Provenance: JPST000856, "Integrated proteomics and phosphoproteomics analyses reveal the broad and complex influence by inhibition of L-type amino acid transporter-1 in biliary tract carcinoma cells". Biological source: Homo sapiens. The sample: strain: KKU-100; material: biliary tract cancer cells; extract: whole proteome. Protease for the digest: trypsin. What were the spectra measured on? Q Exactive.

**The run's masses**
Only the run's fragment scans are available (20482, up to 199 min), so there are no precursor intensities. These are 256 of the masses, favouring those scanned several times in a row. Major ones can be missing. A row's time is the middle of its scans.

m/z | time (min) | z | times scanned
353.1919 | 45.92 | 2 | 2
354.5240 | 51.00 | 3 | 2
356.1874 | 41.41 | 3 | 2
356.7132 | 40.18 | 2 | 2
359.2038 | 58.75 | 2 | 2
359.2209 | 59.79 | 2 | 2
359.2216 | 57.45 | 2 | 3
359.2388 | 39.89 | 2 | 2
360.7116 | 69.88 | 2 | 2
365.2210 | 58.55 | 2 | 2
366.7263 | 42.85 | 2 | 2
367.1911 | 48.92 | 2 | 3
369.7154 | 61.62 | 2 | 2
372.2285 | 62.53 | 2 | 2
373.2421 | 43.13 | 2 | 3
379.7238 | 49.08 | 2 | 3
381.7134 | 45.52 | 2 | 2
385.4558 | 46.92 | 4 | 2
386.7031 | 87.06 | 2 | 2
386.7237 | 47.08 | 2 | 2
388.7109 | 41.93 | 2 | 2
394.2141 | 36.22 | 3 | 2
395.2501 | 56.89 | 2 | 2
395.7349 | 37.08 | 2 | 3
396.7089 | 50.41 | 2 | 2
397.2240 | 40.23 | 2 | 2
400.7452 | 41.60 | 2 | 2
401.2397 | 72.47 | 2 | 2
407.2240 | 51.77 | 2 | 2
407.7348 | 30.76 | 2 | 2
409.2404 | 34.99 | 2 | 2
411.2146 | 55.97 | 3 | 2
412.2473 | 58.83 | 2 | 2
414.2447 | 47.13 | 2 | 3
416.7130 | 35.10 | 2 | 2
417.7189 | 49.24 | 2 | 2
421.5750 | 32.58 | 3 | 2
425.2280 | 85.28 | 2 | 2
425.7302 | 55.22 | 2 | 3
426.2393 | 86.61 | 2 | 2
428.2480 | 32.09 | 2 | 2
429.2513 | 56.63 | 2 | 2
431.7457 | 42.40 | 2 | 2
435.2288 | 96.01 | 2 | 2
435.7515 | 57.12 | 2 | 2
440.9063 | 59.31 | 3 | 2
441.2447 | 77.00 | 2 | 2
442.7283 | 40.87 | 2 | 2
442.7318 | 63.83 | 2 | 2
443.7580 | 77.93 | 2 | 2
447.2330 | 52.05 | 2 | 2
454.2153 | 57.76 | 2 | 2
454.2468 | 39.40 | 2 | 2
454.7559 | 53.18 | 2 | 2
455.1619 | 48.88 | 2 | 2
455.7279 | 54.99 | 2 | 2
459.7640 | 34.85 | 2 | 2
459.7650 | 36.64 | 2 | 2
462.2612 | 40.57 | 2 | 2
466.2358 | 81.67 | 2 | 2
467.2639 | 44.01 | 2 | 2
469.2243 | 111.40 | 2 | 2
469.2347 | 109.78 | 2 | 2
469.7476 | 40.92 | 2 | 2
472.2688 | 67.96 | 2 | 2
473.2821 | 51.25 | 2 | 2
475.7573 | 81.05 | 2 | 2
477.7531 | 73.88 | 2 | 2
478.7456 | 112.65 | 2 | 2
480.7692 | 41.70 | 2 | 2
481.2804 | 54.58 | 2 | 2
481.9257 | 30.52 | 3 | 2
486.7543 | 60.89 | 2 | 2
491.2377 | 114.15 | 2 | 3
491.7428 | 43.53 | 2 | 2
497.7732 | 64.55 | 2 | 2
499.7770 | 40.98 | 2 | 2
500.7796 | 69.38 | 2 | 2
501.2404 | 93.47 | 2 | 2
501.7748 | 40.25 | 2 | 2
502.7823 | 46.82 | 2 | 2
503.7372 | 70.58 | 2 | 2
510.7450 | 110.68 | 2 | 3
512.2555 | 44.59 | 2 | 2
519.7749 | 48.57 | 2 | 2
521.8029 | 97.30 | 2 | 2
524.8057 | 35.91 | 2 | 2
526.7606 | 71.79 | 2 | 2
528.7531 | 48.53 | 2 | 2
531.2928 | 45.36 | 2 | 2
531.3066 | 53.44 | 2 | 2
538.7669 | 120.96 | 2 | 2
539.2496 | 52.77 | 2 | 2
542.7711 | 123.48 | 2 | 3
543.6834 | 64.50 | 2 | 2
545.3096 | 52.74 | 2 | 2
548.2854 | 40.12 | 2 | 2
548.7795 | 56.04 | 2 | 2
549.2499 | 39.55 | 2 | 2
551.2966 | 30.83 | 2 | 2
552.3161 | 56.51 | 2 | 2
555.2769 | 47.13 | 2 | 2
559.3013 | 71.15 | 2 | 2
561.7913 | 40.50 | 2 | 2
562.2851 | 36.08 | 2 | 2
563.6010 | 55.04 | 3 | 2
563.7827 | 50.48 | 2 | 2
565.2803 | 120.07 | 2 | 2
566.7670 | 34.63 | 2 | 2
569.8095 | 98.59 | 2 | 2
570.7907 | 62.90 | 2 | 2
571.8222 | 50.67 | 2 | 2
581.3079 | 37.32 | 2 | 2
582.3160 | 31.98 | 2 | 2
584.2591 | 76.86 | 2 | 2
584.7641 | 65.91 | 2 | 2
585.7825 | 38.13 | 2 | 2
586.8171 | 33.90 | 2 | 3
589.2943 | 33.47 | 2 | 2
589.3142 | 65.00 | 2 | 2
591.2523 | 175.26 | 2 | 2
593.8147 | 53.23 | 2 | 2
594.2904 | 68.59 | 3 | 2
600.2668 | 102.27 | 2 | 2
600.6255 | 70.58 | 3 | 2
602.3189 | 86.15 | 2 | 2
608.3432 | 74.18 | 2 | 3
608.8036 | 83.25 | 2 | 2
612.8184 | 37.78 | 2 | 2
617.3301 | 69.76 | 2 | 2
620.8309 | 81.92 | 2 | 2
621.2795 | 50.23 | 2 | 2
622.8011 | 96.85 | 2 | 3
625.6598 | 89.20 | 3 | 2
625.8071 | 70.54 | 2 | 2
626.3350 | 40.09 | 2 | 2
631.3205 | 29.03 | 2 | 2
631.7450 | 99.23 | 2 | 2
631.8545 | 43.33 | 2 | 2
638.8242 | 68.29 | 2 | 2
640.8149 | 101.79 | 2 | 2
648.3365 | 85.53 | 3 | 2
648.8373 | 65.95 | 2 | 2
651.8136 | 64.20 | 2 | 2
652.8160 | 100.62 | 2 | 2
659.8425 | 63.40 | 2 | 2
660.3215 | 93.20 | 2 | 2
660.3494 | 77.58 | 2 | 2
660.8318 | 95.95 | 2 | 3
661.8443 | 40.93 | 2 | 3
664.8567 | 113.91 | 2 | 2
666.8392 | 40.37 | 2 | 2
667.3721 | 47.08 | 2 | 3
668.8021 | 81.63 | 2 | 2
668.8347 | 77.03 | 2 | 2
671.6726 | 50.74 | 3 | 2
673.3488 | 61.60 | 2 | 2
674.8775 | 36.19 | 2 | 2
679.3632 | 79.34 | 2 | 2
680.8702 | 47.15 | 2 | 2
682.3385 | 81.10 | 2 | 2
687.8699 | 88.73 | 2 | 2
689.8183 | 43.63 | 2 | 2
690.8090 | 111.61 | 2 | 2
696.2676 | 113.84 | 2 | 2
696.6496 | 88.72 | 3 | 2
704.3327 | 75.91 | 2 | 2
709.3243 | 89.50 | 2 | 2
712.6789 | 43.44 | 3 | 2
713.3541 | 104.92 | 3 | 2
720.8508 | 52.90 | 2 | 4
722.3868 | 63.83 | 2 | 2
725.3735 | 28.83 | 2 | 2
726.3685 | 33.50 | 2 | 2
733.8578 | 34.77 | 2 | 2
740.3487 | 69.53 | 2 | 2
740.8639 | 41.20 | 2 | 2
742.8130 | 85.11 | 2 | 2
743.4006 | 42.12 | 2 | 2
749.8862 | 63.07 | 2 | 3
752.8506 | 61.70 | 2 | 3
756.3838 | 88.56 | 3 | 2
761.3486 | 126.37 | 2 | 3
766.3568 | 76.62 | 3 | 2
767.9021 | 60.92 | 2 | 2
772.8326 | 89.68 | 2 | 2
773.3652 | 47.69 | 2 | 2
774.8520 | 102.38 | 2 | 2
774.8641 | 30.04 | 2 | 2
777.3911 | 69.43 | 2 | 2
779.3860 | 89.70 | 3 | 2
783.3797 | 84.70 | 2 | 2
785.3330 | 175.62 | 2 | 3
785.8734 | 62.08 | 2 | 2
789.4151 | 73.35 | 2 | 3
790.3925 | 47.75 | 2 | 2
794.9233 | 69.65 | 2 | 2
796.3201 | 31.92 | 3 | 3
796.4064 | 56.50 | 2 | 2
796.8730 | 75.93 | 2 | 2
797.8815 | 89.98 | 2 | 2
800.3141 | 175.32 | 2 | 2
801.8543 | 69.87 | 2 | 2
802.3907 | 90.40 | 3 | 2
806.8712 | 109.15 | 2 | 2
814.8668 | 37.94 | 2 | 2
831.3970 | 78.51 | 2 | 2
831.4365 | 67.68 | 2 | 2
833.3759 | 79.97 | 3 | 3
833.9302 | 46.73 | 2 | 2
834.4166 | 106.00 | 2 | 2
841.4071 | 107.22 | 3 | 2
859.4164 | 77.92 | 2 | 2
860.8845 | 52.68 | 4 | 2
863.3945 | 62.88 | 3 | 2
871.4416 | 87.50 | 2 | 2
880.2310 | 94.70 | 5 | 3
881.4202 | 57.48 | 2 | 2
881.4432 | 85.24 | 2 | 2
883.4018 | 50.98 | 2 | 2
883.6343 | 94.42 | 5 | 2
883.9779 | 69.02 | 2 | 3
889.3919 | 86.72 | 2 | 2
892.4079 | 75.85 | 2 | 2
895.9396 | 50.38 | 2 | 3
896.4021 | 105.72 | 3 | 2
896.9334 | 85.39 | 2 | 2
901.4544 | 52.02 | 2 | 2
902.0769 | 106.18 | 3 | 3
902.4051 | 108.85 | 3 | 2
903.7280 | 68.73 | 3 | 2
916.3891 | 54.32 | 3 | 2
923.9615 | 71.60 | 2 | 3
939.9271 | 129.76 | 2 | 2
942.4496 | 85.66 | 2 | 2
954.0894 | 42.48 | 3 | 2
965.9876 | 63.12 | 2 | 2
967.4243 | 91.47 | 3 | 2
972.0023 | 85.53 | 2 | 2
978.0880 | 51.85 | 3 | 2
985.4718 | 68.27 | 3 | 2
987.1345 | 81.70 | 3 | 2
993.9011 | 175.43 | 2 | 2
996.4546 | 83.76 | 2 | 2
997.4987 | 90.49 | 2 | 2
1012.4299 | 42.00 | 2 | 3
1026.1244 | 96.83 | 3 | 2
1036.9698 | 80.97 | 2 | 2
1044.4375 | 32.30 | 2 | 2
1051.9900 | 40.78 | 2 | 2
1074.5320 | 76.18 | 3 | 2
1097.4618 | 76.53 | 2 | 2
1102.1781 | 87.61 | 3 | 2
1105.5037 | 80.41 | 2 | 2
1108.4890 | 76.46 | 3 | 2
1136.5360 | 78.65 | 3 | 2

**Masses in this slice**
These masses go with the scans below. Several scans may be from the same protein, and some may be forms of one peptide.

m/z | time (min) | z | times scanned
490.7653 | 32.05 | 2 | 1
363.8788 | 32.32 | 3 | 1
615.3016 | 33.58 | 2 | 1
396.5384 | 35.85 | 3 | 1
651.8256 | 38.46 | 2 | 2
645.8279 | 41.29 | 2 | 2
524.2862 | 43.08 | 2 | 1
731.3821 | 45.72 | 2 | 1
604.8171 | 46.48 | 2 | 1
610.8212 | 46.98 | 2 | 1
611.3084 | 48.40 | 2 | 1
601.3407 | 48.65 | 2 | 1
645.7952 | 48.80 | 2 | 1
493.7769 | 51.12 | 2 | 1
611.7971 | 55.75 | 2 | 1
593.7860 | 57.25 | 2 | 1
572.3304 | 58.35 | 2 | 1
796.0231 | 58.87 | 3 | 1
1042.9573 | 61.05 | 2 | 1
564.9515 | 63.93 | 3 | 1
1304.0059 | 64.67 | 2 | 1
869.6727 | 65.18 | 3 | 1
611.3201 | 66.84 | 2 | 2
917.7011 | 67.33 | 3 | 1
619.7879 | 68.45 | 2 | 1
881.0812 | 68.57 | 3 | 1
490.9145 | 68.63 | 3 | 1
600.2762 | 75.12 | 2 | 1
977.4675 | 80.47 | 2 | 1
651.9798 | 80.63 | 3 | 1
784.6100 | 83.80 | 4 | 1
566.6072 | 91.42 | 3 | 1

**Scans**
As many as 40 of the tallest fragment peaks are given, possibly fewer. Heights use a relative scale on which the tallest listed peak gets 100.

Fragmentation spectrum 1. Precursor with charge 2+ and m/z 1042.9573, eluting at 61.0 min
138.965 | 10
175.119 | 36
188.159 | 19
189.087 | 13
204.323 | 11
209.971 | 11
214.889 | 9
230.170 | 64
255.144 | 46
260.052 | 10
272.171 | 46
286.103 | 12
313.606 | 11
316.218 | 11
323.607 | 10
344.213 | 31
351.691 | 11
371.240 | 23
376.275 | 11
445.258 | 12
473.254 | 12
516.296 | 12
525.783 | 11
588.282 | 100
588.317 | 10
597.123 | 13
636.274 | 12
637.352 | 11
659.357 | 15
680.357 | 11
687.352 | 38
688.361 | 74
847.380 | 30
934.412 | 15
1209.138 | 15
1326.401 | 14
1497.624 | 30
Peptide candidates:
1. [+229.1629]-NEDVC[+57.0215]SC[+57.0215]STDTSEVPR	0.99
From: Nuclear pore complex protein Nup153 (NUP153, P49790)
Peak labels:
175.119 y(1)+
189.087 int ST
230.170 intact tag
255.144 y(2)-NH3+
272.171 y(2)+
316.218 a(1)+
344.213 b(1)+
371.240 y(3)+
445.258 a(2)+
473.254 b(2)+
588.282 b(3)+
659.357 a(4)+
687.352 b(4)+
688.361 y(6)+
847.380 b(5)+
934.412 b(6)+
1497.624 y(13)+

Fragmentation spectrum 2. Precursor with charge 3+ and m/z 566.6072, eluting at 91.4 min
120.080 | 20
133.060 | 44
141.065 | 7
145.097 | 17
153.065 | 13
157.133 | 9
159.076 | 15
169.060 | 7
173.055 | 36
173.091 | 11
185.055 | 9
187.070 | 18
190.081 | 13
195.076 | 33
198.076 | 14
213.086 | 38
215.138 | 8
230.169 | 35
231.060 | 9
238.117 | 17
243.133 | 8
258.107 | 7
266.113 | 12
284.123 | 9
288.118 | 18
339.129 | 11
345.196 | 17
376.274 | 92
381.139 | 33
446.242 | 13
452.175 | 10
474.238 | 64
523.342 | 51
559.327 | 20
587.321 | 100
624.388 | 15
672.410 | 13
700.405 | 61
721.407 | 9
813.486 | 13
Peptide candidates:
1. [+42.0106]-STADALDDENTFK[+229.1629]	0.90
From: Double-strand break repair protein MRE11 (MRE11, P49959)
Peak labels:
120.080 Imm-F
213.086 b(2)-H2O+
230.169 intact tag
258.107 int ADA
284.123 b(3)-H2O+
288.118 int TAD
376.274 y(1)+
523.342 y(2)+
624.388 y(3)+
721.407 y(4)-NH3+

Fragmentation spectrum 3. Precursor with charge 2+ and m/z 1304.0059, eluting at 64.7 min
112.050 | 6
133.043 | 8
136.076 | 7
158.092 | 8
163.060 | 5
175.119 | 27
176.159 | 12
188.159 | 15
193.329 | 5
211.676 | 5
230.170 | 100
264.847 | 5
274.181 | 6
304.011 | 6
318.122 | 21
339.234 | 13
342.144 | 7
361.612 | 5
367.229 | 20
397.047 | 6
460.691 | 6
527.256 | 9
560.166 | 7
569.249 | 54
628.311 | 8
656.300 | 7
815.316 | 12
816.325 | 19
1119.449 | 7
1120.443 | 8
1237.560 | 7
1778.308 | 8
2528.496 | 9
Peptide candidates:
1. [+229.1629]-HC[+57.0215]EC[+57.0215]STDEVNSEDMDAYC[+57.0215]R	0.90
From: Integrin beta-1 (ITGB1, P05556)
Peak labels:
133.043 Imm-C(cam)
136.076 Imm-Y
158.092 y(1)-NH3+
175.119 y(1)+
230.170 intact tag
318.122 y(2)-NH3+
339.234 a(1)+
367.229 b(1)+
527.256 b(2)+
569.249 y(4)+
628.311 a(3)+
656.300 b(3)+
815.316 y(6)+
816.325 b(4)+
1119.449 b(7)+
1120.443 b(7)+ M+1

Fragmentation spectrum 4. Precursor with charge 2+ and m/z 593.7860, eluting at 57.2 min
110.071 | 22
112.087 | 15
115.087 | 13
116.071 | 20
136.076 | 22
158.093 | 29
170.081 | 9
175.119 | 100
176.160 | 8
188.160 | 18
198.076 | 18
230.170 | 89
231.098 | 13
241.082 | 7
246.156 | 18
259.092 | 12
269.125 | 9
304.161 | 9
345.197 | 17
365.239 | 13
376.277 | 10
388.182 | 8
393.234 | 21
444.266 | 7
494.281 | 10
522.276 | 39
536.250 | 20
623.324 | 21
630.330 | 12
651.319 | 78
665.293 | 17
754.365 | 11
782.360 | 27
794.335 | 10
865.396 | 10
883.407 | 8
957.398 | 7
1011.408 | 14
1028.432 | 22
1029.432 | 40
Peptide candidates:
1. [+229.1629]-YEEMTER	0.99
From: Kelch-like protein 42 (KLHL42, Q9P2K6)
Peak labels:
112.087 Imm-R-NH3
136.076 Imm-Y
158.093 y(1)-NH3+
175.119 y(1)+
230.170 intact tag
231.098 int TE
241.082 int EE-H2O
259.092 int EE
304.161 y(2)+
365.239 a(1)+
388.182 y(3)-NH3+
393.234 b(1)+
494.281 a(2)+
522.276 b(2)+
536.250 y(4)+
623.324 a(3)+
651.319 b(3)+
665.293 y(5)+
754.365 a(4)+
782.360 b(4)+
794.335 y(6)+
865.396 b(5)-H2O+
883.407 b(5)+

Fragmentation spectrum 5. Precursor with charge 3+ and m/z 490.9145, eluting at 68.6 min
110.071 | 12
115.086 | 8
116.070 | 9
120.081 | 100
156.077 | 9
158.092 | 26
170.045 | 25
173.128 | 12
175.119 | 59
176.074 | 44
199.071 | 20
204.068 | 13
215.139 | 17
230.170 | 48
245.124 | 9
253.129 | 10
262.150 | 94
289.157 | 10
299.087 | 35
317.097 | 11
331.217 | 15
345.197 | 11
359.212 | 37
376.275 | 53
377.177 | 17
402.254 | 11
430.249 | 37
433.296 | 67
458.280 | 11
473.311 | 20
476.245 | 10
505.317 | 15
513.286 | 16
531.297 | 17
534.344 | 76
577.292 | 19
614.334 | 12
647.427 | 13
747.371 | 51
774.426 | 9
Peptide candidates:
1. [+229.1629]-EATTDFTVDSR	0.99
From: Filamin-B (FLNB, O75369)
Peak labels:
120.081 Imm-F
158.092 y(1)-NH3+
175.119 y(1)+
230.170 intact tag
245.124 y(2)-NH3+
262.150 y(2)+
331.217 a(1)+
359.212 b(1)+
377.177 y(3)+
402.254 a(2)+
430.249 b(2)+
476.245 y(4)+
513.286 b(3)-H2O+
531.297 b(3)+
577.292 y(5)+
614.334 b(4)-H2O+
747.371 b(5)+

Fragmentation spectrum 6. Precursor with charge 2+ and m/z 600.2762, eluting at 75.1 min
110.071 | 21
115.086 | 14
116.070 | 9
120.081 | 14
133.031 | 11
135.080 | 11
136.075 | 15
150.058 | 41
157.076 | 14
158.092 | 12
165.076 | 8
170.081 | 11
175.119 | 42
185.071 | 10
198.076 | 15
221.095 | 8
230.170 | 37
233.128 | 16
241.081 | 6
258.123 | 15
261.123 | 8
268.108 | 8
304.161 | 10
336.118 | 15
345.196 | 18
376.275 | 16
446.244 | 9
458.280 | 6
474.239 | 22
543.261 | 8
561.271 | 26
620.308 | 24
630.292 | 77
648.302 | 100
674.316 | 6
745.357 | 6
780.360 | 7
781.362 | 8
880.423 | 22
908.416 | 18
Peptide candidates:
1. [+229.1629]-DESSPYAAM	0.99
From: Small ribosomal subunit protein uS11 (RPS14, P62263)
Peak labels:
136.075 Imm-Y
150.058 y(1)+
221.095 y(2)+
230.170 intact tag
233.128 int PY-CO
261.123 int PY
345.196 b(1)+
446.244 a(2)+
474.239 b(2)+
543.261 b(3)-H2O+
561.271 b(3)+
620.308 a(4)+
630.292 b(4)-H2O+
648.302 b(4)+
745.357 b(5)+
880.423 a(6)+
908.416 b(6)+

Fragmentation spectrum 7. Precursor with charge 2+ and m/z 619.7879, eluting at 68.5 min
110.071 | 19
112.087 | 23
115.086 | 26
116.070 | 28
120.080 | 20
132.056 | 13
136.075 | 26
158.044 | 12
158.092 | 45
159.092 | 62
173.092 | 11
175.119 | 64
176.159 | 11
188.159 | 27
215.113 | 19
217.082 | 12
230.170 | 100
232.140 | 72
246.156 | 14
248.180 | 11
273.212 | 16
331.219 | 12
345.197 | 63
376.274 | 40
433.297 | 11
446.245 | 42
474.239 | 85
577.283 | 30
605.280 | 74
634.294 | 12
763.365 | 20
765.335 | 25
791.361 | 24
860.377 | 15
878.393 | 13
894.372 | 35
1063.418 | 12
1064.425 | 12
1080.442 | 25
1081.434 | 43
Peptide candidates:
1. [+229.1629]-DEMWSEGR	0.99
From: Isoform 2 of Periphilin-1 (PPHLN1, Q8NEY8-2)
Peak labels:
112.087 Imm-R-NH3
158.092 y(1)-NH3+
159.092 Imm-W
175.119 y(1)+
215.113 y(2)-NH3+
217.082 int SE
230.170 intact tag
232.140 y(2)+
345.197 b(1)+
446.245 a(2)+
474.239 b(2)+
577.283 a(3)+
605.280 b(3)+
634.294 y(5)+
763.365 a(4)+
765.335 y(6)+
791.361 b(4)+
860.377 b(5)-H2O+
878.393 b(5)+
894.372 y(7)+

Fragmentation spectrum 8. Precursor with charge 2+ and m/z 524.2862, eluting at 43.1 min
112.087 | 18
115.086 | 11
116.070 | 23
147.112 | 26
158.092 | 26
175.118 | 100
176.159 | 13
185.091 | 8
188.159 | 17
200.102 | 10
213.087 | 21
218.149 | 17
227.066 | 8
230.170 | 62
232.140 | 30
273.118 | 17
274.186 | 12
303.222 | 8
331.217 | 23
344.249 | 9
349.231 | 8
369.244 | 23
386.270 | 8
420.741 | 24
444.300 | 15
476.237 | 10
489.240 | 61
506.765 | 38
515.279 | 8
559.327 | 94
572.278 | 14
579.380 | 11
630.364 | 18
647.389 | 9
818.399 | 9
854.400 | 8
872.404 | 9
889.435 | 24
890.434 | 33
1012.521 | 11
Peptide candidates:
1. [+229.1629]-TLDAQDR	0.99
From: 182 kDa tankyrase-1-binding protein (TNKS1BP1, Q9C0C2)
Peak labels:
112.087 Imm-R-NH3
158.092 y(1)-NH3+
175.118 y(1)+
200.102 int AQ
230.170 intact tag
273.118 y(2)-NH3+
303.222 a(1)+
331.217 b(1)+
444.300 b(2)+
489.240 y(4)+
515.279 p-H2O++
559.327 b(3)+
630.364 b(4)+

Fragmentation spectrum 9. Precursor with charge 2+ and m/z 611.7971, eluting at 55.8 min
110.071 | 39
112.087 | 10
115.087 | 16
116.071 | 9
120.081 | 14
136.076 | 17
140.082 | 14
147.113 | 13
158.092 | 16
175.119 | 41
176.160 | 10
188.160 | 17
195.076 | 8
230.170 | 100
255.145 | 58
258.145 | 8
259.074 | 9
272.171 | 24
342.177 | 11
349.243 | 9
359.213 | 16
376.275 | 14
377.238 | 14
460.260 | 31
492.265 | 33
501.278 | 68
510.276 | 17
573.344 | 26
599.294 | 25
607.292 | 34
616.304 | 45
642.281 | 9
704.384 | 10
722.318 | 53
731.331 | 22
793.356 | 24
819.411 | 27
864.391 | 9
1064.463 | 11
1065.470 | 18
Peptide candidates:
1. [+229.1629]-FDN[+0.9840]DAASPR	0.99
From: HLA class I histocompatibility antigen, alpha chain E (HLA-E, P13747)
Peak labels:
112.087 Imm-R-NH3
120.081 Imm-F
158.092 y(1)-NH3+
175.119 y(1)+
230.170 intact tag
255.145 y(2)-NH3+
272.171 y(2)+
342.177 y(3)-NH3+
349.243 a(1)+
377.238 b(1)+
492.265 b(2)+
501.278 y(5)+
607.292 b(3)+
616.304 y(6)+
722.318 b(4)+
731.331 y(7)+
793.356 b(5)+
864.391 b(6)+

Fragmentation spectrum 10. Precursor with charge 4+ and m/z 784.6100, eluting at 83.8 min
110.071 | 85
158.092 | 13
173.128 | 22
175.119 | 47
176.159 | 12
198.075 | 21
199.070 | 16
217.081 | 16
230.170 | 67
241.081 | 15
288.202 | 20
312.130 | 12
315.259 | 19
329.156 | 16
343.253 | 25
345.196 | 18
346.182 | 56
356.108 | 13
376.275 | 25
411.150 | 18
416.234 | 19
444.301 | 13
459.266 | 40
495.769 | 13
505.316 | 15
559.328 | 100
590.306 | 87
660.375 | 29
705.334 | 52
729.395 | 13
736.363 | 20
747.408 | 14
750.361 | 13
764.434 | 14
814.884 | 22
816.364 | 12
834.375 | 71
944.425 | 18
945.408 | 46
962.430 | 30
Peptide candidates:
1. LTDTSK[+229.1629]DEENHEESESLQEDMLGNR	0.90
From: Cell division cycle and apoptosis regulator protein 1 (CCAR1, Q8IX12)
Peak labels:
110.071 Imm-H
158.092 y(1)-NH3+
175.119 y(1)+
199.070 int TD-H2O
217.081 int TD
230.170 intact tag
329.156 y(3)-NH3+
346.182 y(3)+
459.266 y(4)+
495.769 b(7)++
590.306 y(5)+
705.334 y(6)+
750.361 b(11)++
814.884 b(12)++
816.364 y(7)-H2O+
834.375 y(7)+
945.408 y(8)-NH3+
962.430 y(8)+

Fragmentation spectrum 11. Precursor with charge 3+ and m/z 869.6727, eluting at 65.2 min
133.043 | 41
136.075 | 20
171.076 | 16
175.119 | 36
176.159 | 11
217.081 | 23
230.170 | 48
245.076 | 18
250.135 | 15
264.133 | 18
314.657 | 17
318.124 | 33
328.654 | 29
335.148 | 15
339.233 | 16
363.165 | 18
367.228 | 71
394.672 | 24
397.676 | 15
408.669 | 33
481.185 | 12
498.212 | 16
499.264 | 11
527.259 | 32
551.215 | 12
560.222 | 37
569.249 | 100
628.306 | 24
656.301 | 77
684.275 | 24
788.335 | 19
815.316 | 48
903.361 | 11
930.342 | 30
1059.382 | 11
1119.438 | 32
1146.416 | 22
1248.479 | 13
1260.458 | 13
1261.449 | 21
Same neutral mass as scan 3, in a different charge state. Recurring here: scan 3's b(1)+, b(2)+, b(3)+, b(7)+, y(1)+, y(4)+ and y(6)+.
Peptide candidates:
1. [+229.1629]-HC[+57.0215]EC[+57.0215]STDEVNSEDMDAYC[+57.0215]R	0.99
From: Integrin beta-1 (ITGB1, P05556)
Peak labels:
133.043 Imm-C(cam)
136.075 Imm-Y
175.119 y(1)+
217.081 int TD
230.170 intact tag
245.076 int DE
264.133 b(2)++
318.124 y(2)-NH3+
328.654 b(3)++
335.148 y(2)+
339.233 a(1)+
367.228 b(1)+
408.669 b(4)++
481.185 y(3)-NH3+
498.212 y(3)+
499.264 a(2)+
527.259 b(2)+
551.215 b(7)-H2O++
560.222 b(7)++
569.249 y(4)+
628.306 a(3)+
656.301 b(3)+
684.275 y(5)+
815.316 y(6)+
903.361 b(5)+
930.342 y(7)+
1059.382 y(8)+
1119.438 b(7)+
1146.416 y(9)+
1248.479 b(8)+
1260.458 y(10)+

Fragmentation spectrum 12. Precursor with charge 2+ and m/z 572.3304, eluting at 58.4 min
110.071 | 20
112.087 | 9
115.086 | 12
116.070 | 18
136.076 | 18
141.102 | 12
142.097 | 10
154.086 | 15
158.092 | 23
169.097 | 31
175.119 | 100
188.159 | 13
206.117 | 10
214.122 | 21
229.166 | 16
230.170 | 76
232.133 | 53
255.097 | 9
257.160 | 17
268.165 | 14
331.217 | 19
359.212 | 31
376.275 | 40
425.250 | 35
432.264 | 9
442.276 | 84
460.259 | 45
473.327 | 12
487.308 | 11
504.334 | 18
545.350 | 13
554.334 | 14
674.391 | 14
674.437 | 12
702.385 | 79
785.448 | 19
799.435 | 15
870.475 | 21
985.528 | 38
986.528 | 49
Peptide candidates:
1. [+229.1629]-ETIEPAVR	0.98
From: Extended synaptotagmin-2 (ESYT2, A0FGR8)
Peak labels:
112.087 Imm-R-NH3
141.102 int PA-CO
158.092 y(1)-NH3+
169.097 int PA
175.119 y(1)+
230.170 intact tag
257.160 y(2)-NH3+
268.165 int PAV
331.217 a(1)+
359.212 b(1)+
425.250 y(4)-NH3+
432.264 a(2)+
442.276 y(4)+
460.259 b(2)+
545.350 a(3)+
674.391 a(4)+
702.385 b(4)+
785.448 y(7)+
799.435 b(5)+
870.475 b(6)+

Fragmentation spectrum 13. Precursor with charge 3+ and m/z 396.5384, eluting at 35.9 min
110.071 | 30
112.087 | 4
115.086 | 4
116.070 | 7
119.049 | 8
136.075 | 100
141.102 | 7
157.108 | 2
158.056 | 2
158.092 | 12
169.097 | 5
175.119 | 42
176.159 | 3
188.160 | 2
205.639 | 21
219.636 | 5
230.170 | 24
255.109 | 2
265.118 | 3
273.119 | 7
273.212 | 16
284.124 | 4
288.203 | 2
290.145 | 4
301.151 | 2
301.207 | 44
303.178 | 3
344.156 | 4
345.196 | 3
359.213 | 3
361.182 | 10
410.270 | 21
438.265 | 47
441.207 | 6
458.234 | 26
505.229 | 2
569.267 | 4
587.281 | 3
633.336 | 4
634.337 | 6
Peptide candidates:
1. [+229.1629]-AHYEPADR	0.99
From: Mitogen-activated protein kinase kinase kinase kinase 4 (MAP4K4, O95819)
Peak labels:
110.071 Imm-H
112.087 Imm-R-NH3
136.075 Imm-Y
141.102 int PA-CO
157.108 y(1)-H2O+
158.092 y(1)-NH3+
169.097 int PA
175.119 y(1)+
219.636 b(2)++
230.170 intact tag
273.119 y(2)-NH3+
273.212 a(1)+
284.124 int PAD
290.145 y(2)+
301.207 b(1)+
344.156 y(3)-NH3+
361.182 y(3)+
410.270 a(2)+
438.265 b(2)+
441.207 y(4)-NH3+
458.234 y(4)+
569.267 y(5)-H2O+
587.281 y(5)+

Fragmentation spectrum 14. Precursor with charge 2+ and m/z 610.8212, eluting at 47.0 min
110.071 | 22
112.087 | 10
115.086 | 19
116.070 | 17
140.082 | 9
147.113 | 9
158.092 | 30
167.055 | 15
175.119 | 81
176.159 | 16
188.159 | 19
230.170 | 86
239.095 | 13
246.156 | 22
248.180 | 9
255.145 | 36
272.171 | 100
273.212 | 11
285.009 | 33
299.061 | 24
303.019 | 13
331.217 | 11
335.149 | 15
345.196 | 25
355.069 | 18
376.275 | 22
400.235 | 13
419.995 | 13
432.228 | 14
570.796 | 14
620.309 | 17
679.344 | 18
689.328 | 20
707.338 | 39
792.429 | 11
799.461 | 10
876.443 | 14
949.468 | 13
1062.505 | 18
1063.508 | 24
Peptide candidates:
1. [+229.1629]-N[+0.9840]STSSIEPR	0.99
From: Isoform 3 of Mitogen-activated protein kinase kinase kinase kinase 4 (MAP4K4, O95819-3) (or a close relative)
Peak labels:
112.087 Imm-R-NH3
158.092 y(1)-NH3+
175.119 y(1)+
230.170 intact tag
255.145 y(2)-NH3+
272.171 y(2)+
345.196 b(1)+
432.228 b(2)+
620.309 b(4)+
679.344 a(5)+
689.328 b(5)-H2O+
707.338 b(5)+
876.443 y(8)+
949.468 b(7)+

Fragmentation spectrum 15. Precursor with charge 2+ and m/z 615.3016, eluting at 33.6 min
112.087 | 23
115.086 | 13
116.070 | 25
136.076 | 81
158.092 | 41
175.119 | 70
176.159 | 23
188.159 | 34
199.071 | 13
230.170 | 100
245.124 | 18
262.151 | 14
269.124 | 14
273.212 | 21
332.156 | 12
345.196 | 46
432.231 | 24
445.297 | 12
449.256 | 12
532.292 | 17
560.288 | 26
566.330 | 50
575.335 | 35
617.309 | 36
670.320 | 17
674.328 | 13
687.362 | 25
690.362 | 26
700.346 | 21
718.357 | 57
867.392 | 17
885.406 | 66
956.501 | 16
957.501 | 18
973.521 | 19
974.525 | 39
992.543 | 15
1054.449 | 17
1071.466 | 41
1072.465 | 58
Peptide candidates:
1. [+229.1629]-DSQGTYSSR	0.99
From: 182 kDa tankyrase-1-binding protein (TNKS1BP1, Q9C0C2)
Peak labels:
112.087 Imm-R-NH3
136.076 Imm-Y
158.092 y(1)-NH3+
175.119 y(1)+
230.170 intact tag
245.124 y(2)-NH3+
262.151 y(2)+
332.156 y(3)-NH3+
345.196 b(1)+
432.231 b(2)+
532.292 a(3)+
560.288 b(3)+
617.309 b(4)+
670.320 y(6)+
690.362 a(5)+
700.346 b(5)-H2O+
718.357 b(5)+
867.392 y(8)-H2O+
885.406 y(8)+

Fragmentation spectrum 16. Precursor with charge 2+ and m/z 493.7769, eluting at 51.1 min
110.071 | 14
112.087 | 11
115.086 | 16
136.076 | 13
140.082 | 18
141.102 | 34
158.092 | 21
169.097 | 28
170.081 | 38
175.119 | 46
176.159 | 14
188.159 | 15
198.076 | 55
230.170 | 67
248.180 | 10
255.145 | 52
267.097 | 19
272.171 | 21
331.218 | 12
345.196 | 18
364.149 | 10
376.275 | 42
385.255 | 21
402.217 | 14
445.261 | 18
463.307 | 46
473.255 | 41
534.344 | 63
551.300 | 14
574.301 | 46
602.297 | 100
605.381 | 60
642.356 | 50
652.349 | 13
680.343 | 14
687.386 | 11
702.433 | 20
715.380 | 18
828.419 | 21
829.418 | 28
Peptide candidates:
1. [+229.1629]-DGAELPR	0.99
From: NF-kappa-B inhibitor-interacting Ras-like protein 2 (NKIRAS2, Q9NYR9)
Peak labels:
112.087 Imm-R-NH3
158.092 y(1)-NH3+
175.119 y(1)+
230.170 intact tag
255.145 y(2)-NH3+
272.171 y(2)+
345.196 b(1)+
385.255 y(3)+
402.217 b(2)+
445.261 a(3)+
473.255 b(3)+
574.301 a(4)+
602.297 b(4)+
642.356 y(6)+
687.386 a(5)+
715.380 b(5)+

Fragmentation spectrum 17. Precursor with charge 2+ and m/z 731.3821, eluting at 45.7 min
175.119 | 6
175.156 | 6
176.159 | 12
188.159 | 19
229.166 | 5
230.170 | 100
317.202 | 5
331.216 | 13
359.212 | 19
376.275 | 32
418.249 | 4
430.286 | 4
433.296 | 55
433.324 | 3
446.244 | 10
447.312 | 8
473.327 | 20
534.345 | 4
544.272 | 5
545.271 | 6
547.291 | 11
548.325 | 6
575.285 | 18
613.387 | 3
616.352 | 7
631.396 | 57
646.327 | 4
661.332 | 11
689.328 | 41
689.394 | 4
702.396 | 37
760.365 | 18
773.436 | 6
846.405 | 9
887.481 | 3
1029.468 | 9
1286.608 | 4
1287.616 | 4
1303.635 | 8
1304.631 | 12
Peptide candidates:
1. [+229.1629]-ESENAPGDGK[+229.1629]	0.99
From: E3 ubiquitin-protein ligase RBBP6 (RBBP6, Q7Z6E9)
Peak labels:
230.170 intact tag
331.216 a(1)+
359.212 b(1)+
376.275 y(1)+
418.249 a(2)+
433.296 y(2)+
446.244 b(2)+
547.291 a(3)+
548.325 y(3)+
575.285 b(3)+
661.332 a(4)+
689.328 b(4)+
702.396 y(5)+
760.365 b(5)+
773.436 y(6)+
887.481 y(7)+
1029.468 b(8)+

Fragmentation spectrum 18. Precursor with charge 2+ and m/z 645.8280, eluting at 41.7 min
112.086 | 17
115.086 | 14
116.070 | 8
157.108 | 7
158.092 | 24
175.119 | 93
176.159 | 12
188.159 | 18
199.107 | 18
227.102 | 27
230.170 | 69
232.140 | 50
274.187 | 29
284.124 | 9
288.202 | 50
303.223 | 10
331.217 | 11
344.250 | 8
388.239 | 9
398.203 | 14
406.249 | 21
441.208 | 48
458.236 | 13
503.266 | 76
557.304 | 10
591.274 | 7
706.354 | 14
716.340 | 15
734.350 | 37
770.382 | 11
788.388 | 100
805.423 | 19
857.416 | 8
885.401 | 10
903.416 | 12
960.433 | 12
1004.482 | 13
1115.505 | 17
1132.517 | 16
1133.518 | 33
Peptide candidates: no confident match

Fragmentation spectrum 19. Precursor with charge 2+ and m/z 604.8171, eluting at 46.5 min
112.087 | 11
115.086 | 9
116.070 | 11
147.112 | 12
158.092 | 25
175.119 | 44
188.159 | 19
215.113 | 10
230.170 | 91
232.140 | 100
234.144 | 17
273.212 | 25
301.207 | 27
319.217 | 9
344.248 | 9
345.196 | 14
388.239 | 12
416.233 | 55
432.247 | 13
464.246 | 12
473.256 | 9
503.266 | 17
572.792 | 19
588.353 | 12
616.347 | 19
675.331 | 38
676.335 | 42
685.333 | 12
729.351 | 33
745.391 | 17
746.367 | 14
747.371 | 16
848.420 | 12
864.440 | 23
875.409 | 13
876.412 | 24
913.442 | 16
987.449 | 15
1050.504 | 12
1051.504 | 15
Peptide candidates:
1. [+229.1629]-DTGLETSTR	0.99
From: Double-strand break repair protein MRE11 (MRE11, P49959)
Peak labels:
112.087 Imm-R-NH3
158.092 y(1)-NH3+
175.119 y(1)+
230.170 intact tag
345.196 b(1)+
464.246 y(4)+
503.266 b(3)+
588.353 a(4)+
616.347 b(4)+
745.391 b(5)+
746.367 y(7)-NH3+
864.440 y(8)+

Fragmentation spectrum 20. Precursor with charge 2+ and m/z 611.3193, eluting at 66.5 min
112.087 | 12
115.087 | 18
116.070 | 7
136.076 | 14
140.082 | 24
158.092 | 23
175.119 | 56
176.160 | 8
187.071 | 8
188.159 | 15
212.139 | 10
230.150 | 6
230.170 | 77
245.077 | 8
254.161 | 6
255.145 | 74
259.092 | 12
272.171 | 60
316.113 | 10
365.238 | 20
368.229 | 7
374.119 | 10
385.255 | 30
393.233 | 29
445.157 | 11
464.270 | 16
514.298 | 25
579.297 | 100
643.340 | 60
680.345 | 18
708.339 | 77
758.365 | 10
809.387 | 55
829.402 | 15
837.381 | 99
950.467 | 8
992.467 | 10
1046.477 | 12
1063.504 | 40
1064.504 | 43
Peptide candidates:
1. [+229.1629]-YADEEIPR	0.99
From: Filamin-B (FLNB, O75369)
Peak labels:
112.087 Imm-R-NH3
136.076 Imm-Y
158.092 y(1)-NH3+
175.119 y(1)+
187.071 int AD
230.170 intact tag
245.077 int DE
254.161 y(2)-H2O+
255.145 y(2)-NH3+
259.092 int EE
272.171 y(2)+
316.113 int ADE
365.238 a(1)+
368.229 y(3)-NH3+
374.119 int DEE
385.255 y(3)+
393.233 b(1)+
445.157 int ADEE
464.270 b(2)+
514.298 y(4)+
579.297 b(3)+
643.340 y(5)+
680.345 a(4)+
708.339 b(4)+
758.365 y(6)+
809.387 a(5)+
829.402 y(7)+
837.381 b(5)+
950.467 b(6)+

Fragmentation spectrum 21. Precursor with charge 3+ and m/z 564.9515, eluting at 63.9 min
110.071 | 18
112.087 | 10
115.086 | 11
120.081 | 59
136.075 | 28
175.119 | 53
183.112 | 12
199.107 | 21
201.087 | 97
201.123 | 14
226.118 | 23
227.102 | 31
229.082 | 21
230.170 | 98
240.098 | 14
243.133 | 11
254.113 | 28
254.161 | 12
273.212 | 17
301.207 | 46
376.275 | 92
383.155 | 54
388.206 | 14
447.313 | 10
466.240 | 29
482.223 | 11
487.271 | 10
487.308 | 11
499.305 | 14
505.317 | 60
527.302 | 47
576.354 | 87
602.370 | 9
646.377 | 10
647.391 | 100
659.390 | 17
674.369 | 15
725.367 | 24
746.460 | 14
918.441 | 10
Peptide candidates:
1. [+229.1629]-APEFEDSEEVRR	0.90
From: Twinkle mtDNA helicase (TWNK, Q96RR1)
Peak labels:
112.087 Imm-R-NH3
120.081 Imm-F
175.119 y(1)+
230.170 intact tag
273.212 a(1)+
301.207 b(1)+
388.206 y(6)++
499.305 a(3)+
527.302 b(3)+
646.377 a(4)+
674.369 b(4)+
918.441 b(6)+

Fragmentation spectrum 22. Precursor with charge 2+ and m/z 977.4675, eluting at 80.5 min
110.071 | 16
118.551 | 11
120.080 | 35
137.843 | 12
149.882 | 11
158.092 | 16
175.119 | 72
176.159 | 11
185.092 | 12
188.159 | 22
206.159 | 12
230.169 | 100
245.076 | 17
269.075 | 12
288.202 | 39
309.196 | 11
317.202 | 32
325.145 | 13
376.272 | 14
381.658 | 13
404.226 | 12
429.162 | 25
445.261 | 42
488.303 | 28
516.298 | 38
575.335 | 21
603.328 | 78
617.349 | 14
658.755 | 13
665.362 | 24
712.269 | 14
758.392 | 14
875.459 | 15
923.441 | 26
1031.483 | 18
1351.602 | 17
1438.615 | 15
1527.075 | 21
Peptide candidates:
1. [+229.1629]-SQASPSEDEETFELR	0.99
From: BTB/POZ domain-containing adapter for CUL3-mediated RhoA degradation protein 2 (TNFAIP1, Q13829)
Peak labels:
120.080 Imm-F
158.092 y(1)-NH3+
175.119 y(1)+
185.092 int SP
230.169 intact tag
245.076 int ED
288.202 y(2)+
317.202 b(1)+
429.162 int PSED
445.261 b(2)+
488.303 a(3)+
516.298 b(3)+
575.335 a(4)+
603.328 b(4)+
665.362 y(5)+
923.441 y(7)+
1031.483 b(8)+
1351.602 y(11)+

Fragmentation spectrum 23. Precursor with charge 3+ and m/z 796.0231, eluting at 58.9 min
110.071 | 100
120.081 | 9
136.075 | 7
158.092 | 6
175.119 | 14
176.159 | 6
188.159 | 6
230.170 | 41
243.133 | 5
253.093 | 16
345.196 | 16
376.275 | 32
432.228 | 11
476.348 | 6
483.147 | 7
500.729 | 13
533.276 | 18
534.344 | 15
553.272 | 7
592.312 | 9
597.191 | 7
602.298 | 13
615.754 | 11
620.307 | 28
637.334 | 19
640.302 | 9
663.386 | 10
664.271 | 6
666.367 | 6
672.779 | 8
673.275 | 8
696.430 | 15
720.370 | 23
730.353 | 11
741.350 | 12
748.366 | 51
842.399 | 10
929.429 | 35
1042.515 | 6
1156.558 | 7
Peptide candidates:
1. [+229.1629]-DSTSQHDDDNISTTSGFSSR	0.99
From: Nuclear pore complex protein Nup153 (NUP153, P49790)
Peak labels:
110.071 Imm-H
120.081 Imm-F
158.092 y(1)-NH3+
175.119 y(1)+
230.170 intact tag
253.093 int HD
345.196 b(1)+
432.228 b(2)+
483.147 int HDDD
500.729 b(7)++
533.276 b(3)+
553.272 y(5)+
592.312 a(4)+
602.298 b(4)-H2O+
615.754 b(9)++
620.307 b(4)+
640.302 y(6)+
664.271 b(10)-NH3++
672.779 b(10)++
673.275 b(10)++ M+1
720.370 a(5)+
730.353 b(5)-H2O+
741.350 y(7)+
748.366 b(5)+
842.399 y(8)+
929.429 y(9)+
1042.515 y(10)+
1156.558 y(11)+

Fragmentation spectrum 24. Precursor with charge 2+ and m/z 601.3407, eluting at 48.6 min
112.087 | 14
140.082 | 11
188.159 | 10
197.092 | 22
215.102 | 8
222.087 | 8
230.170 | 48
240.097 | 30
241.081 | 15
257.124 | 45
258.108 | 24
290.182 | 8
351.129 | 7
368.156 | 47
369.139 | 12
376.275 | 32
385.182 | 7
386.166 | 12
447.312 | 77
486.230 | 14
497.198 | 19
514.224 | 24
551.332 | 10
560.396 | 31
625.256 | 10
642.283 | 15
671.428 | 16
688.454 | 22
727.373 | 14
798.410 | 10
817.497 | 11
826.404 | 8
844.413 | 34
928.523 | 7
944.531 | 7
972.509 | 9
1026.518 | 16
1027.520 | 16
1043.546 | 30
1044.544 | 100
Peptide candidates:
1. QQQEQIAK[+229.1629]	0.99
From: Transcription factor SOX-13 (SOX13, Q9UN79)
Peak labels:
230.170 intact tag
240.097 b(2)-NH3+
257.124 b(2)+
258.108 int QE
368.156 b(3)-NH3+
376.275 y(1)+
385.182 b(3)+
386.166 int QQE
447.312 y(2)+
486.230 a(4)+
497.198 b(4)-NH3+
514.224 b(4)+
560.396 y(3)+
625.256 b(5)-NH3+
642.283 b(5)+
671.428 y(4)-NH3+
688.454 y(4)+
798.410 a(7)+
817.497 y(5)+
826.404 b(7)+
928.523 y(6)-NH3+

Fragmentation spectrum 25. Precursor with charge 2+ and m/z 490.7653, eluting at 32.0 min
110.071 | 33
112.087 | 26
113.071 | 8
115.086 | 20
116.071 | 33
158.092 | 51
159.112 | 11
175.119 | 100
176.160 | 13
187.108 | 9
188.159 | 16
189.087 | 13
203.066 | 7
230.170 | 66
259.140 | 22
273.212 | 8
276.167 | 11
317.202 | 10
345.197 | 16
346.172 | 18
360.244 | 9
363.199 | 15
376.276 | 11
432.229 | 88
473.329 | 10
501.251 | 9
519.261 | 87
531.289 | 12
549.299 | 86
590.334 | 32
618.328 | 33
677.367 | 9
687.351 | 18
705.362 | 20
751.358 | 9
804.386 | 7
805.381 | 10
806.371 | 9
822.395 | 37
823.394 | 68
Peptide candidates:
1. [+229.1629]-SDSVSTR	0.99
From: Transmembrane gamma-carboxyglutamic acid protein 1 (PRRG1, O14668) (or a close relative)
Peak labels:
112.087 Imm-R-NH3
158.092 y(1)-NH3+
159.112 int SV-CO
175.119 y(1)+
187.108 int SV
189.087 int ST
203.066 int DS
230.170 intact tag
259.140 y(2)-NH3+
276.167 y(2)+
317.202 b(1)+
346.172 y(3)-NH3+
363.199 y(3)+
432.229 b(2)+
501.251 b(3)-H2O+
519.261 b(3)+
531.289 y(5)-H2O+
549.299 y(5)+
590.334 a(4)+
618.328 b(4)+
677.367 a(5)+
687.351 b(5)-H2O+
705.362 b(5)+

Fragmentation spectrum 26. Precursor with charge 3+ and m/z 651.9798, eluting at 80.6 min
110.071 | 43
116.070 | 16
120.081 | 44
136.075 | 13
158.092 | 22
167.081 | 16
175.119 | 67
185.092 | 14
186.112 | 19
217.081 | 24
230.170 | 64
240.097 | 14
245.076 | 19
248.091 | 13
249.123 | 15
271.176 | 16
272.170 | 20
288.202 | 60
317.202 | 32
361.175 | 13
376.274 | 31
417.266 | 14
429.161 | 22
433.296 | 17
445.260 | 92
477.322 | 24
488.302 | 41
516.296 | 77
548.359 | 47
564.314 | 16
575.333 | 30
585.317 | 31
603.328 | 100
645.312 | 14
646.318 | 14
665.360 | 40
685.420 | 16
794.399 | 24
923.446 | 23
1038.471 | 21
Same neutral mass as scan 22, at another charge and at about the same time. Recurring here: scan 22's b(1)+, b(2)+, b(3)+, b(4)+, y(1)+, y(2)+, y(5)+ and y(7)+.
Peptide candidates:
1. [+229.1629]-SQASPSEDEETFELR	0.99
From: BTB/POZ domain-containing adapter for CUL3-mediated RhoA degradation protein 2 (TNFAIP1, Q13829)
Peak labels:
120.081 Imm-F
158.092 y(1)-NH3+
167.081 int SP-H2O
175.119 y(1)+
185.092 int SP
217.081 int SE
230.170 intact tag
245.076 int ED
249.123 int TF
271.176 y(2)-NH3+
288.202 y(2)+
317.202 b(1)+
417.266 a(2)+
429.161 int PSED
445.260 b(2)+
488.302 a(3)+
516.296 b(3)+
564.314 y(4)+
575.333 a(4)+
585.317 b(4)-H2O+
603.328 b(4)+
665.360 y(5)+
794.399 y(6)+
923.446 y(7)+
1038.471 y(8)+

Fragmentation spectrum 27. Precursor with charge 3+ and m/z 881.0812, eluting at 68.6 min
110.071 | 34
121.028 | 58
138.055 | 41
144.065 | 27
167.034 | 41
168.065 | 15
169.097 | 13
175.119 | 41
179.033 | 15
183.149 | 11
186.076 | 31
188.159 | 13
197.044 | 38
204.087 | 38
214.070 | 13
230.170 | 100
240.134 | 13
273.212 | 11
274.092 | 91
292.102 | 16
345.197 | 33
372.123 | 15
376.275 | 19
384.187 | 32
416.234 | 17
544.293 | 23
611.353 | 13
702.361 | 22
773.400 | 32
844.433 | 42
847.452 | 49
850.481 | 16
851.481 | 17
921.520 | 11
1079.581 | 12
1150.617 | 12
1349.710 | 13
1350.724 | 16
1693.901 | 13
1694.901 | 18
Peptide candidates:
1. [+229.1629]-DAQAS[+947.3230]AAPAAPLPER	0.90
From: Equilibrative nucleoside transporter 1 (SLC29A1, Q99808)
Peak labels:
138.055 HexNAc fragment
144.065 HexNAc fragment
168.065 HexNAc-2H2O
169.097 int AP
175.119 y(1)+
186.076 HexNAc-H2O
204.087 HexNAc
230.170 intact tag
240.134 int AAP
274.092 NeuAc-H2O
292.102 NeuAc
345.197 b(1)+
384.187 y(3)-NH3+
416.234 b(2)+
544.293 b(3)+
611.353 y(5)+
702.361 b(5)+
773.400 b(6)+
844.433 b(7)+
847.452 Y0++
850.481 y(8)+
851.481 y(8)+ M+1
921.520 y(9)+
1079.581 y(11)+
1150.617 y(12)+
1349.710 y(14)+
1350.724 y(14)+ M+1
1693.901 Y0+
1694.901 Y0+ M+1

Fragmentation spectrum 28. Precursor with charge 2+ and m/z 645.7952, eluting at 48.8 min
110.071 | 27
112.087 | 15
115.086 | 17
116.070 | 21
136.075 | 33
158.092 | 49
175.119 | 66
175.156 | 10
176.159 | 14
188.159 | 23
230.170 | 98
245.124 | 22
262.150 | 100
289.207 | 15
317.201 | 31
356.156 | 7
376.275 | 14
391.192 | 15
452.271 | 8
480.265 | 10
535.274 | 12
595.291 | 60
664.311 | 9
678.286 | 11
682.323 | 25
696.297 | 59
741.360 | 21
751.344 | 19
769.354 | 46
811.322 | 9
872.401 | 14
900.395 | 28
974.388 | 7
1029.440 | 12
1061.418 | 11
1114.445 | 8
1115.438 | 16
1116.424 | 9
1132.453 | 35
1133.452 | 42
Peptide candidates:
1. [+229.1629]-SYDSSMESR	0.99
From: Pre-mRNA-splicing factor CWC22 homolog (CWC22, Q9HCG8)
Peak labels:
112.087 Imm-R-NH3
136.075 Imm-Y
158.092 y(1)-NH3+
175.119 y(1)+
230.170 intact tag
245.124 y(2)-NH3+
262.150 y(2)+
289.207 a(1)+
317.201 b(1)+
391.192 y(3)+
452.271 a(2)+
480.265 b(2)+
595.291 b(3)+
664.311 b(4)-H2O+
678.286 y(6)-H2O+
682.323 b(4)+
696.297 y(6)+
741.360 a(5)+
751.344 b(5)-H2O+
769.354 b(5)+
811.322 y(7)+
872.401 a(6)+
900.395 b(6)+
974.388 y(8)+
1029.440 b(7)+

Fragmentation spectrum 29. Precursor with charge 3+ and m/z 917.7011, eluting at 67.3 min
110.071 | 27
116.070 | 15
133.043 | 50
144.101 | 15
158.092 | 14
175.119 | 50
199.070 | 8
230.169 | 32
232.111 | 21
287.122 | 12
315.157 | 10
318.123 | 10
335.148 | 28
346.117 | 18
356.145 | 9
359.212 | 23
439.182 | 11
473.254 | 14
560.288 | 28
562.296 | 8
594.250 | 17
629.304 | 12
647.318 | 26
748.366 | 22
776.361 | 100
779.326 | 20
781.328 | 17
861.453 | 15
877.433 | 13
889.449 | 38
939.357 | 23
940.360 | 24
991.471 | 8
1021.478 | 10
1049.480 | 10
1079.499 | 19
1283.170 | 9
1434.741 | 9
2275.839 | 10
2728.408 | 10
Peptide candidates:
1. [+229.1629]-ENSSEIC[+57.0215]SNN[+0.9840]GEC[+57.0215]VC[+57.0215]GQC[+57.0215]VC[+57.0215]R picked at isotope +2	0.70
2. [+229.1629]-ENSSEIC[+57.0215]SN[+0.9840]NGEC[+57.0215]VC[+57.0215]GQC[+57.0215]VC[+57.0215]R picked at isotope +2	0.20
From: Integrin beta-1 (ITGB1, P05556)
Peak labels for the leading candidate:
133.043 Imm-C(cam)
158.092 y(1)-NH3+
175.119 y(1)+
230.169 intact tag
318.123 y(2)-NH3+
335.148 y(2)+
346.117 int C[+57.0215]GQ
359.212 b(1)+
473.254 b(2)+
560.288 b(3)+
594.250 y(4)+
629.304 b(4)-H2O+
647.318 b(4)+
748.366 a(5)+
776.361 b(5)+
779.326 y(6)+
861.453 a(6)+
889.449 b(6)+
939.357 y(7)+
940.360 y(7)+ M+1
1021.478 a(7)+
1049.480 b(7)+

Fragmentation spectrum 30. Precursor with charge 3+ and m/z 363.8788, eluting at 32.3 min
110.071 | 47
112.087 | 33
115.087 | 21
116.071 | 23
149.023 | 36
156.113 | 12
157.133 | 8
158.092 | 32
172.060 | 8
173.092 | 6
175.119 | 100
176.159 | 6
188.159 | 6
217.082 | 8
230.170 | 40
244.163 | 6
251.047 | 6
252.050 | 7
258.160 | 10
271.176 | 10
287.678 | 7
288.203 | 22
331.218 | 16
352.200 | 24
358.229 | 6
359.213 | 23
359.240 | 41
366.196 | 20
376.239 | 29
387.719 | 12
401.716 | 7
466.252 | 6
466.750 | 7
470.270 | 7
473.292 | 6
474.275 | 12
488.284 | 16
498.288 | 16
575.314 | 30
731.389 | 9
Peptide candidates:
1. [+229.1629]-ERSEALR	0.99
From: Mitogen-activated protein kinase kinase kinase kinase 4 (MAP4K4, O95819) (or a close relative)
Peak labels:
112.087 Imm-R-NH3
158.092 y(1)-NH3+
175.119 y(1)+
217.082 int SE
230.170 intact tag
258.160 b(2)++
271.176 y(2)-NH3+
288.203 y(2)+
331.218 a(1)+
359.213 b(1)+
359.240 y(3)+
366.196 b(4)++
401.716 b(5)++
470.270 y(4)-H2O+
488.284 y(4)+
498.288 b(2)-NH3+
575.314 y(5)+
731.389 b(4)+

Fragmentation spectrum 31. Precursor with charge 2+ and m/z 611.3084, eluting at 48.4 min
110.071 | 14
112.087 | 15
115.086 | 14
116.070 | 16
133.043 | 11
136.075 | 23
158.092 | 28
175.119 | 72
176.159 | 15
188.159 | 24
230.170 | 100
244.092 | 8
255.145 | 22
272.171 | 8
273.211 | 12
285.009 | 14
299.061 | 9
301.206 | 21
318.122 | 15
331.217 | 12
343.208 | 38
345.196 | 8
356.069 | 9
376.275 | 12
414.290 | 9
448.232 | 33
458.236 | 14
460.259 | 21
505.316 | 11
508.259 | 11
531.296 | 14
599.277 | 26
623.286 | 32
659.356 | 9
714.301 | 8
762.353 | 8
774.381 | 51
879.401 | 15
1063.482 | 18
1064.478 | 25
Peptide candidates:
1. [+229.1629]-TEAQDLC[+57.0215]R	0.99
From: 182 kDa tankyrase-1-binding protein (TNKS1BP1, Q9C0C2)
Peak labels:
112.087 Imm-R-NH3
133.043 Imm-C(cam)
158.092 y(1)-NH3+
175.119 y(1)+
230.170 intact tag
318.122 y(2)-NH3+
331.217 b(1)+
448.232 y(3)+
460.259 b(2)+
531.296 b(3)+
659.356 b(4)+
762.353 y(6)+
774.381 b(5)+

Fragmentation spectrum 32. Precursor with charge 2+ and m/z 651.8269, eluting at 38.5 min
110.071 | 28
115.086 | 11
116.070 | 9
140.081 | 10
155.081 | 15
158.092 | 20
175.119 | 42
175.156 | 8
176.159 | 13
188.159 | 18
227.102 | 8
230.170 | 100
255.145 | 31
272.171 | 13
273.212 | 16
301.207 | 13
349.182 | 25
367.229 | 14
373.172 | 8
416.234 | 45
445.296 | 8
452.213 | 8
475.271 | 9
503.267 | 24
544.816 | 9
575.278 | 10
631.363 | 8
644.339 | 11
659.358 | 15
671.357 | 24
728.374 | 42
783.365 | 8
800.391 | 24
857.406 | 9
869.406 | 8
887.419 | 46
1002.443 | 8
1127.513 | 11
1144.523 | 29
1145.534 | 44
Peptide candidates:
1. [+229.1629]-ADSPAGPESSR	0.99
From: Centrosomal protein of 170 kDa protein B (CEP170B, Q9Y4F5)
Peak labels:
155.081 int GP
158.092 y(1)-NH3+
175.119 y(1)+
227.102 int PE
230.170 intact tag
273.212 a(1)+
301.207 b(1)+
349.182 y(3)+
416.234 b(2)+
452.213 int PAGPE
475.271 a(3)+
503.267 b(3)+
575.278 y(5)+
671.357 b(5)+
728.374 b(6)+
783.365 y(8)-NH3+
800.391 y(8)+
869.406 y(9)-H2O+
887.419 y(9)+
1002.443 y(10)+

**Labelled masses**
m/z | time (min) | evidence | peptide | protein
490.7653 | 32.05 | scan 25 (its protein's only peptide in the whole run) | [+229.1629]-SDSVSTR | PRRG1 (or a close relative) (rests on one peptide)
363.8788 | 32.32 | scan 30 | [+229.1629]-ERSEALR | MAP4K4 (or a close relative)
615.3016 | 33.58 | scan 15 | [+229.1629]-DSQGTYSSR | TNKS1BP1
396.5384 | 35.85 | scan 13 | [+229.1629]-AHYEPADR | MAP4K4
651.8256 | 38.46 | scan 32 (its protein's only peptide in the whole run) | [+229.1629]-ADSPAGPESSR | CEP170B (rests on one peptide)
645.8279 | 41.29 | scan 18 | not assigned | -
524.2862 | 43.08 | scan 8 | [+229.1629]-TLDAQDR | TNKS1BP1
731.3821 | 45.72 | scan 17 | [+229.1629]-ESENAPGDGK[+229.1629] | RBBP6
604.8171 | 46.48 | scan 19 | [+229.1629]-DTGLETSTR | MRE11
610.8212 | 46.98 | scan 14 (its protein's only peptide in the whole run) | [+229.1629]-N[+0.9840]STSSIEPR | MAP4K4 (or a close relative) (rests on one peptide)
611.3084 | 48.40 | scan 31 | [+229.1629]-TEAQDLC[+57.0215]R | TNKS1BP1
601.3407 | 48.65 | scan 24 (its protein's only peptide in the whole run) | QQQEQIAK[+229.1629] | SOX13 (rests on one peptide)
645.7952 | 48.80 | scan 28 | [+229.1629]-SYDSSMESR | CWC22
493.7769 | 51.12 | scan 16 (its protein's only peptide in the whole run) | [+229.1629]-DGAELPR | NKIRAS2 (rests on one peptide)
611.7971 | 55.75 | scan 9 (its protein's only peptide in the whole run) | [+229.1629]-FDN[+0.9840]DAASPR | HLA-E (rests on one peptide)
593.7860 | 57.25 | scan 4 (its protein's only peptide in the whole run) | [+229.1629]-YEEMTER | KLHL42 (rests on one peptide)
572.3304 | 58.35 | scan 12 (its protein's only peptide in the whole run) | [+229.1629]-ETIEPAVR | ESYT2 (rests on one peptide)
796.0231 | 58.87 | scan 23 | [+229.1629]-DSTSQHDDDNISTTSGFSSR | NUP153
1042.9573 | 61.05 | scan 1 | [+229.1629]-NEDVC[+57.0215]SC[+57.0215]STDTSEVPR | NUP153
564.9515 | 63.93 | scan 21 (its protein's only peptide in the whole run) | [+229.1629]-APEFEDSEEVRR | TWNK (rests on one peptide)
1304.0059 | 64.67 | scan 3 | [+229.1629]-HC[+57.0215]EC[+57.0215]STDEVNSEDMDAYC[+57.0215]R | ITGB1
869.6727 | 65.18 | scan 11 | [+229.1629]-HC[+57.0215]EC[+57.0215]STDEVNSEDMDAYC[+57.0215]R | ITGB1
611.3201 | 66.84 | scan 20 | [+229.1629]-YADEEIPR | FLNB
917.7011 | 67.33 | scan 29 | [+229.1629]-ENSSEIC[+57.0215]SNN[+0.9840]GEC[+57.0215]VC[+57.0215]GQC[+57.0215]VC[+57.0215]R picked at isotope +2 (uncertain) | ITGB1
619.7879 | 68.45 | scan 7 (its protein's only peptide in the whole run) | [+229.1629]-DEMWSEGR | PPHLN1 (rests on one peptide)
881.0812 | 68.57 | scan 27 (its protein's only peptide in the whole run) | [+229.1629]-DAQAS[+947.3230]AAPAAPLPER | SLC29A1 (rests on one peptide)
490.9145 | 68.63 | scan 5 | [+229.1629]-EATTDFTVDSR | FLNB
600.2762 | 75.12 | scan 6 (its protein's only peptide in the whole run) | [+229.1629]-DESSPYAAM | RPS14 (rests on one peptide)
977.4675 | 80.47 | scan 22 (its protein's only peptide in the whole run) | [+229.1629]-SQASPSEDEETFELR | TNFAIP1 (rests on one peptide)
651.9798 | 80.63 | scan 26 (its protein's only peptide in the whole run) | [+229.1629]-SQASPSEDEETFELR | TNFAIP1 (rests on one peptide)
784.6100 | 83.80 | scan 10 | LTDTSK[+229.1629]DEENHEESESLQEDMLGNR | CCAR1
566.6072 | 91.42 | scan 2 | [+42.0106]-STADALDDENTFK[+229.1629] | MRE11

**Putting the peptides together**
- Scans 1 and 23: 2 peptides of Nuclear pore complex protein Nup153 (NUP153, P49790). These scans cover residues 62-77 and 171-190 of its 1475 residues.
- Scans 2 and 19: 2 peptides of Double-strand break repair protein MRE11 (MRE11, P49959). These scans cover residues 2-14 and 596-604 of its 708 residues.
- Scans 3, 11 and 29: 2 peptides of Integrin beta-1 (ITGB1, P05556). These scans cover residues 499-517 and 519-539 of its 798 residues.
- Scans 5 and 20: 2 peptides of Filamin-B (FLNB, O75369). These scans cover residues 1246-1256 and 1497-1504 of its 2602 residues.
- Scans 8, 15 and 31: 3 peptides of 182 kDa tankyrase-1-binding protein (TNKS1BP1, Q9C0C2). These scans cover residues 663-670, 850-858 and 969-975 of its 1729 residues.
- Scans 13 and 30: 2 peptides of Mitogen-activated protein kinase kinase kinase kinase 4 (MAP4K4, O95819). These scans cover residues 365-371 and 558-565 of its 1239 residues. 1 of the peptides could also come from a close relative.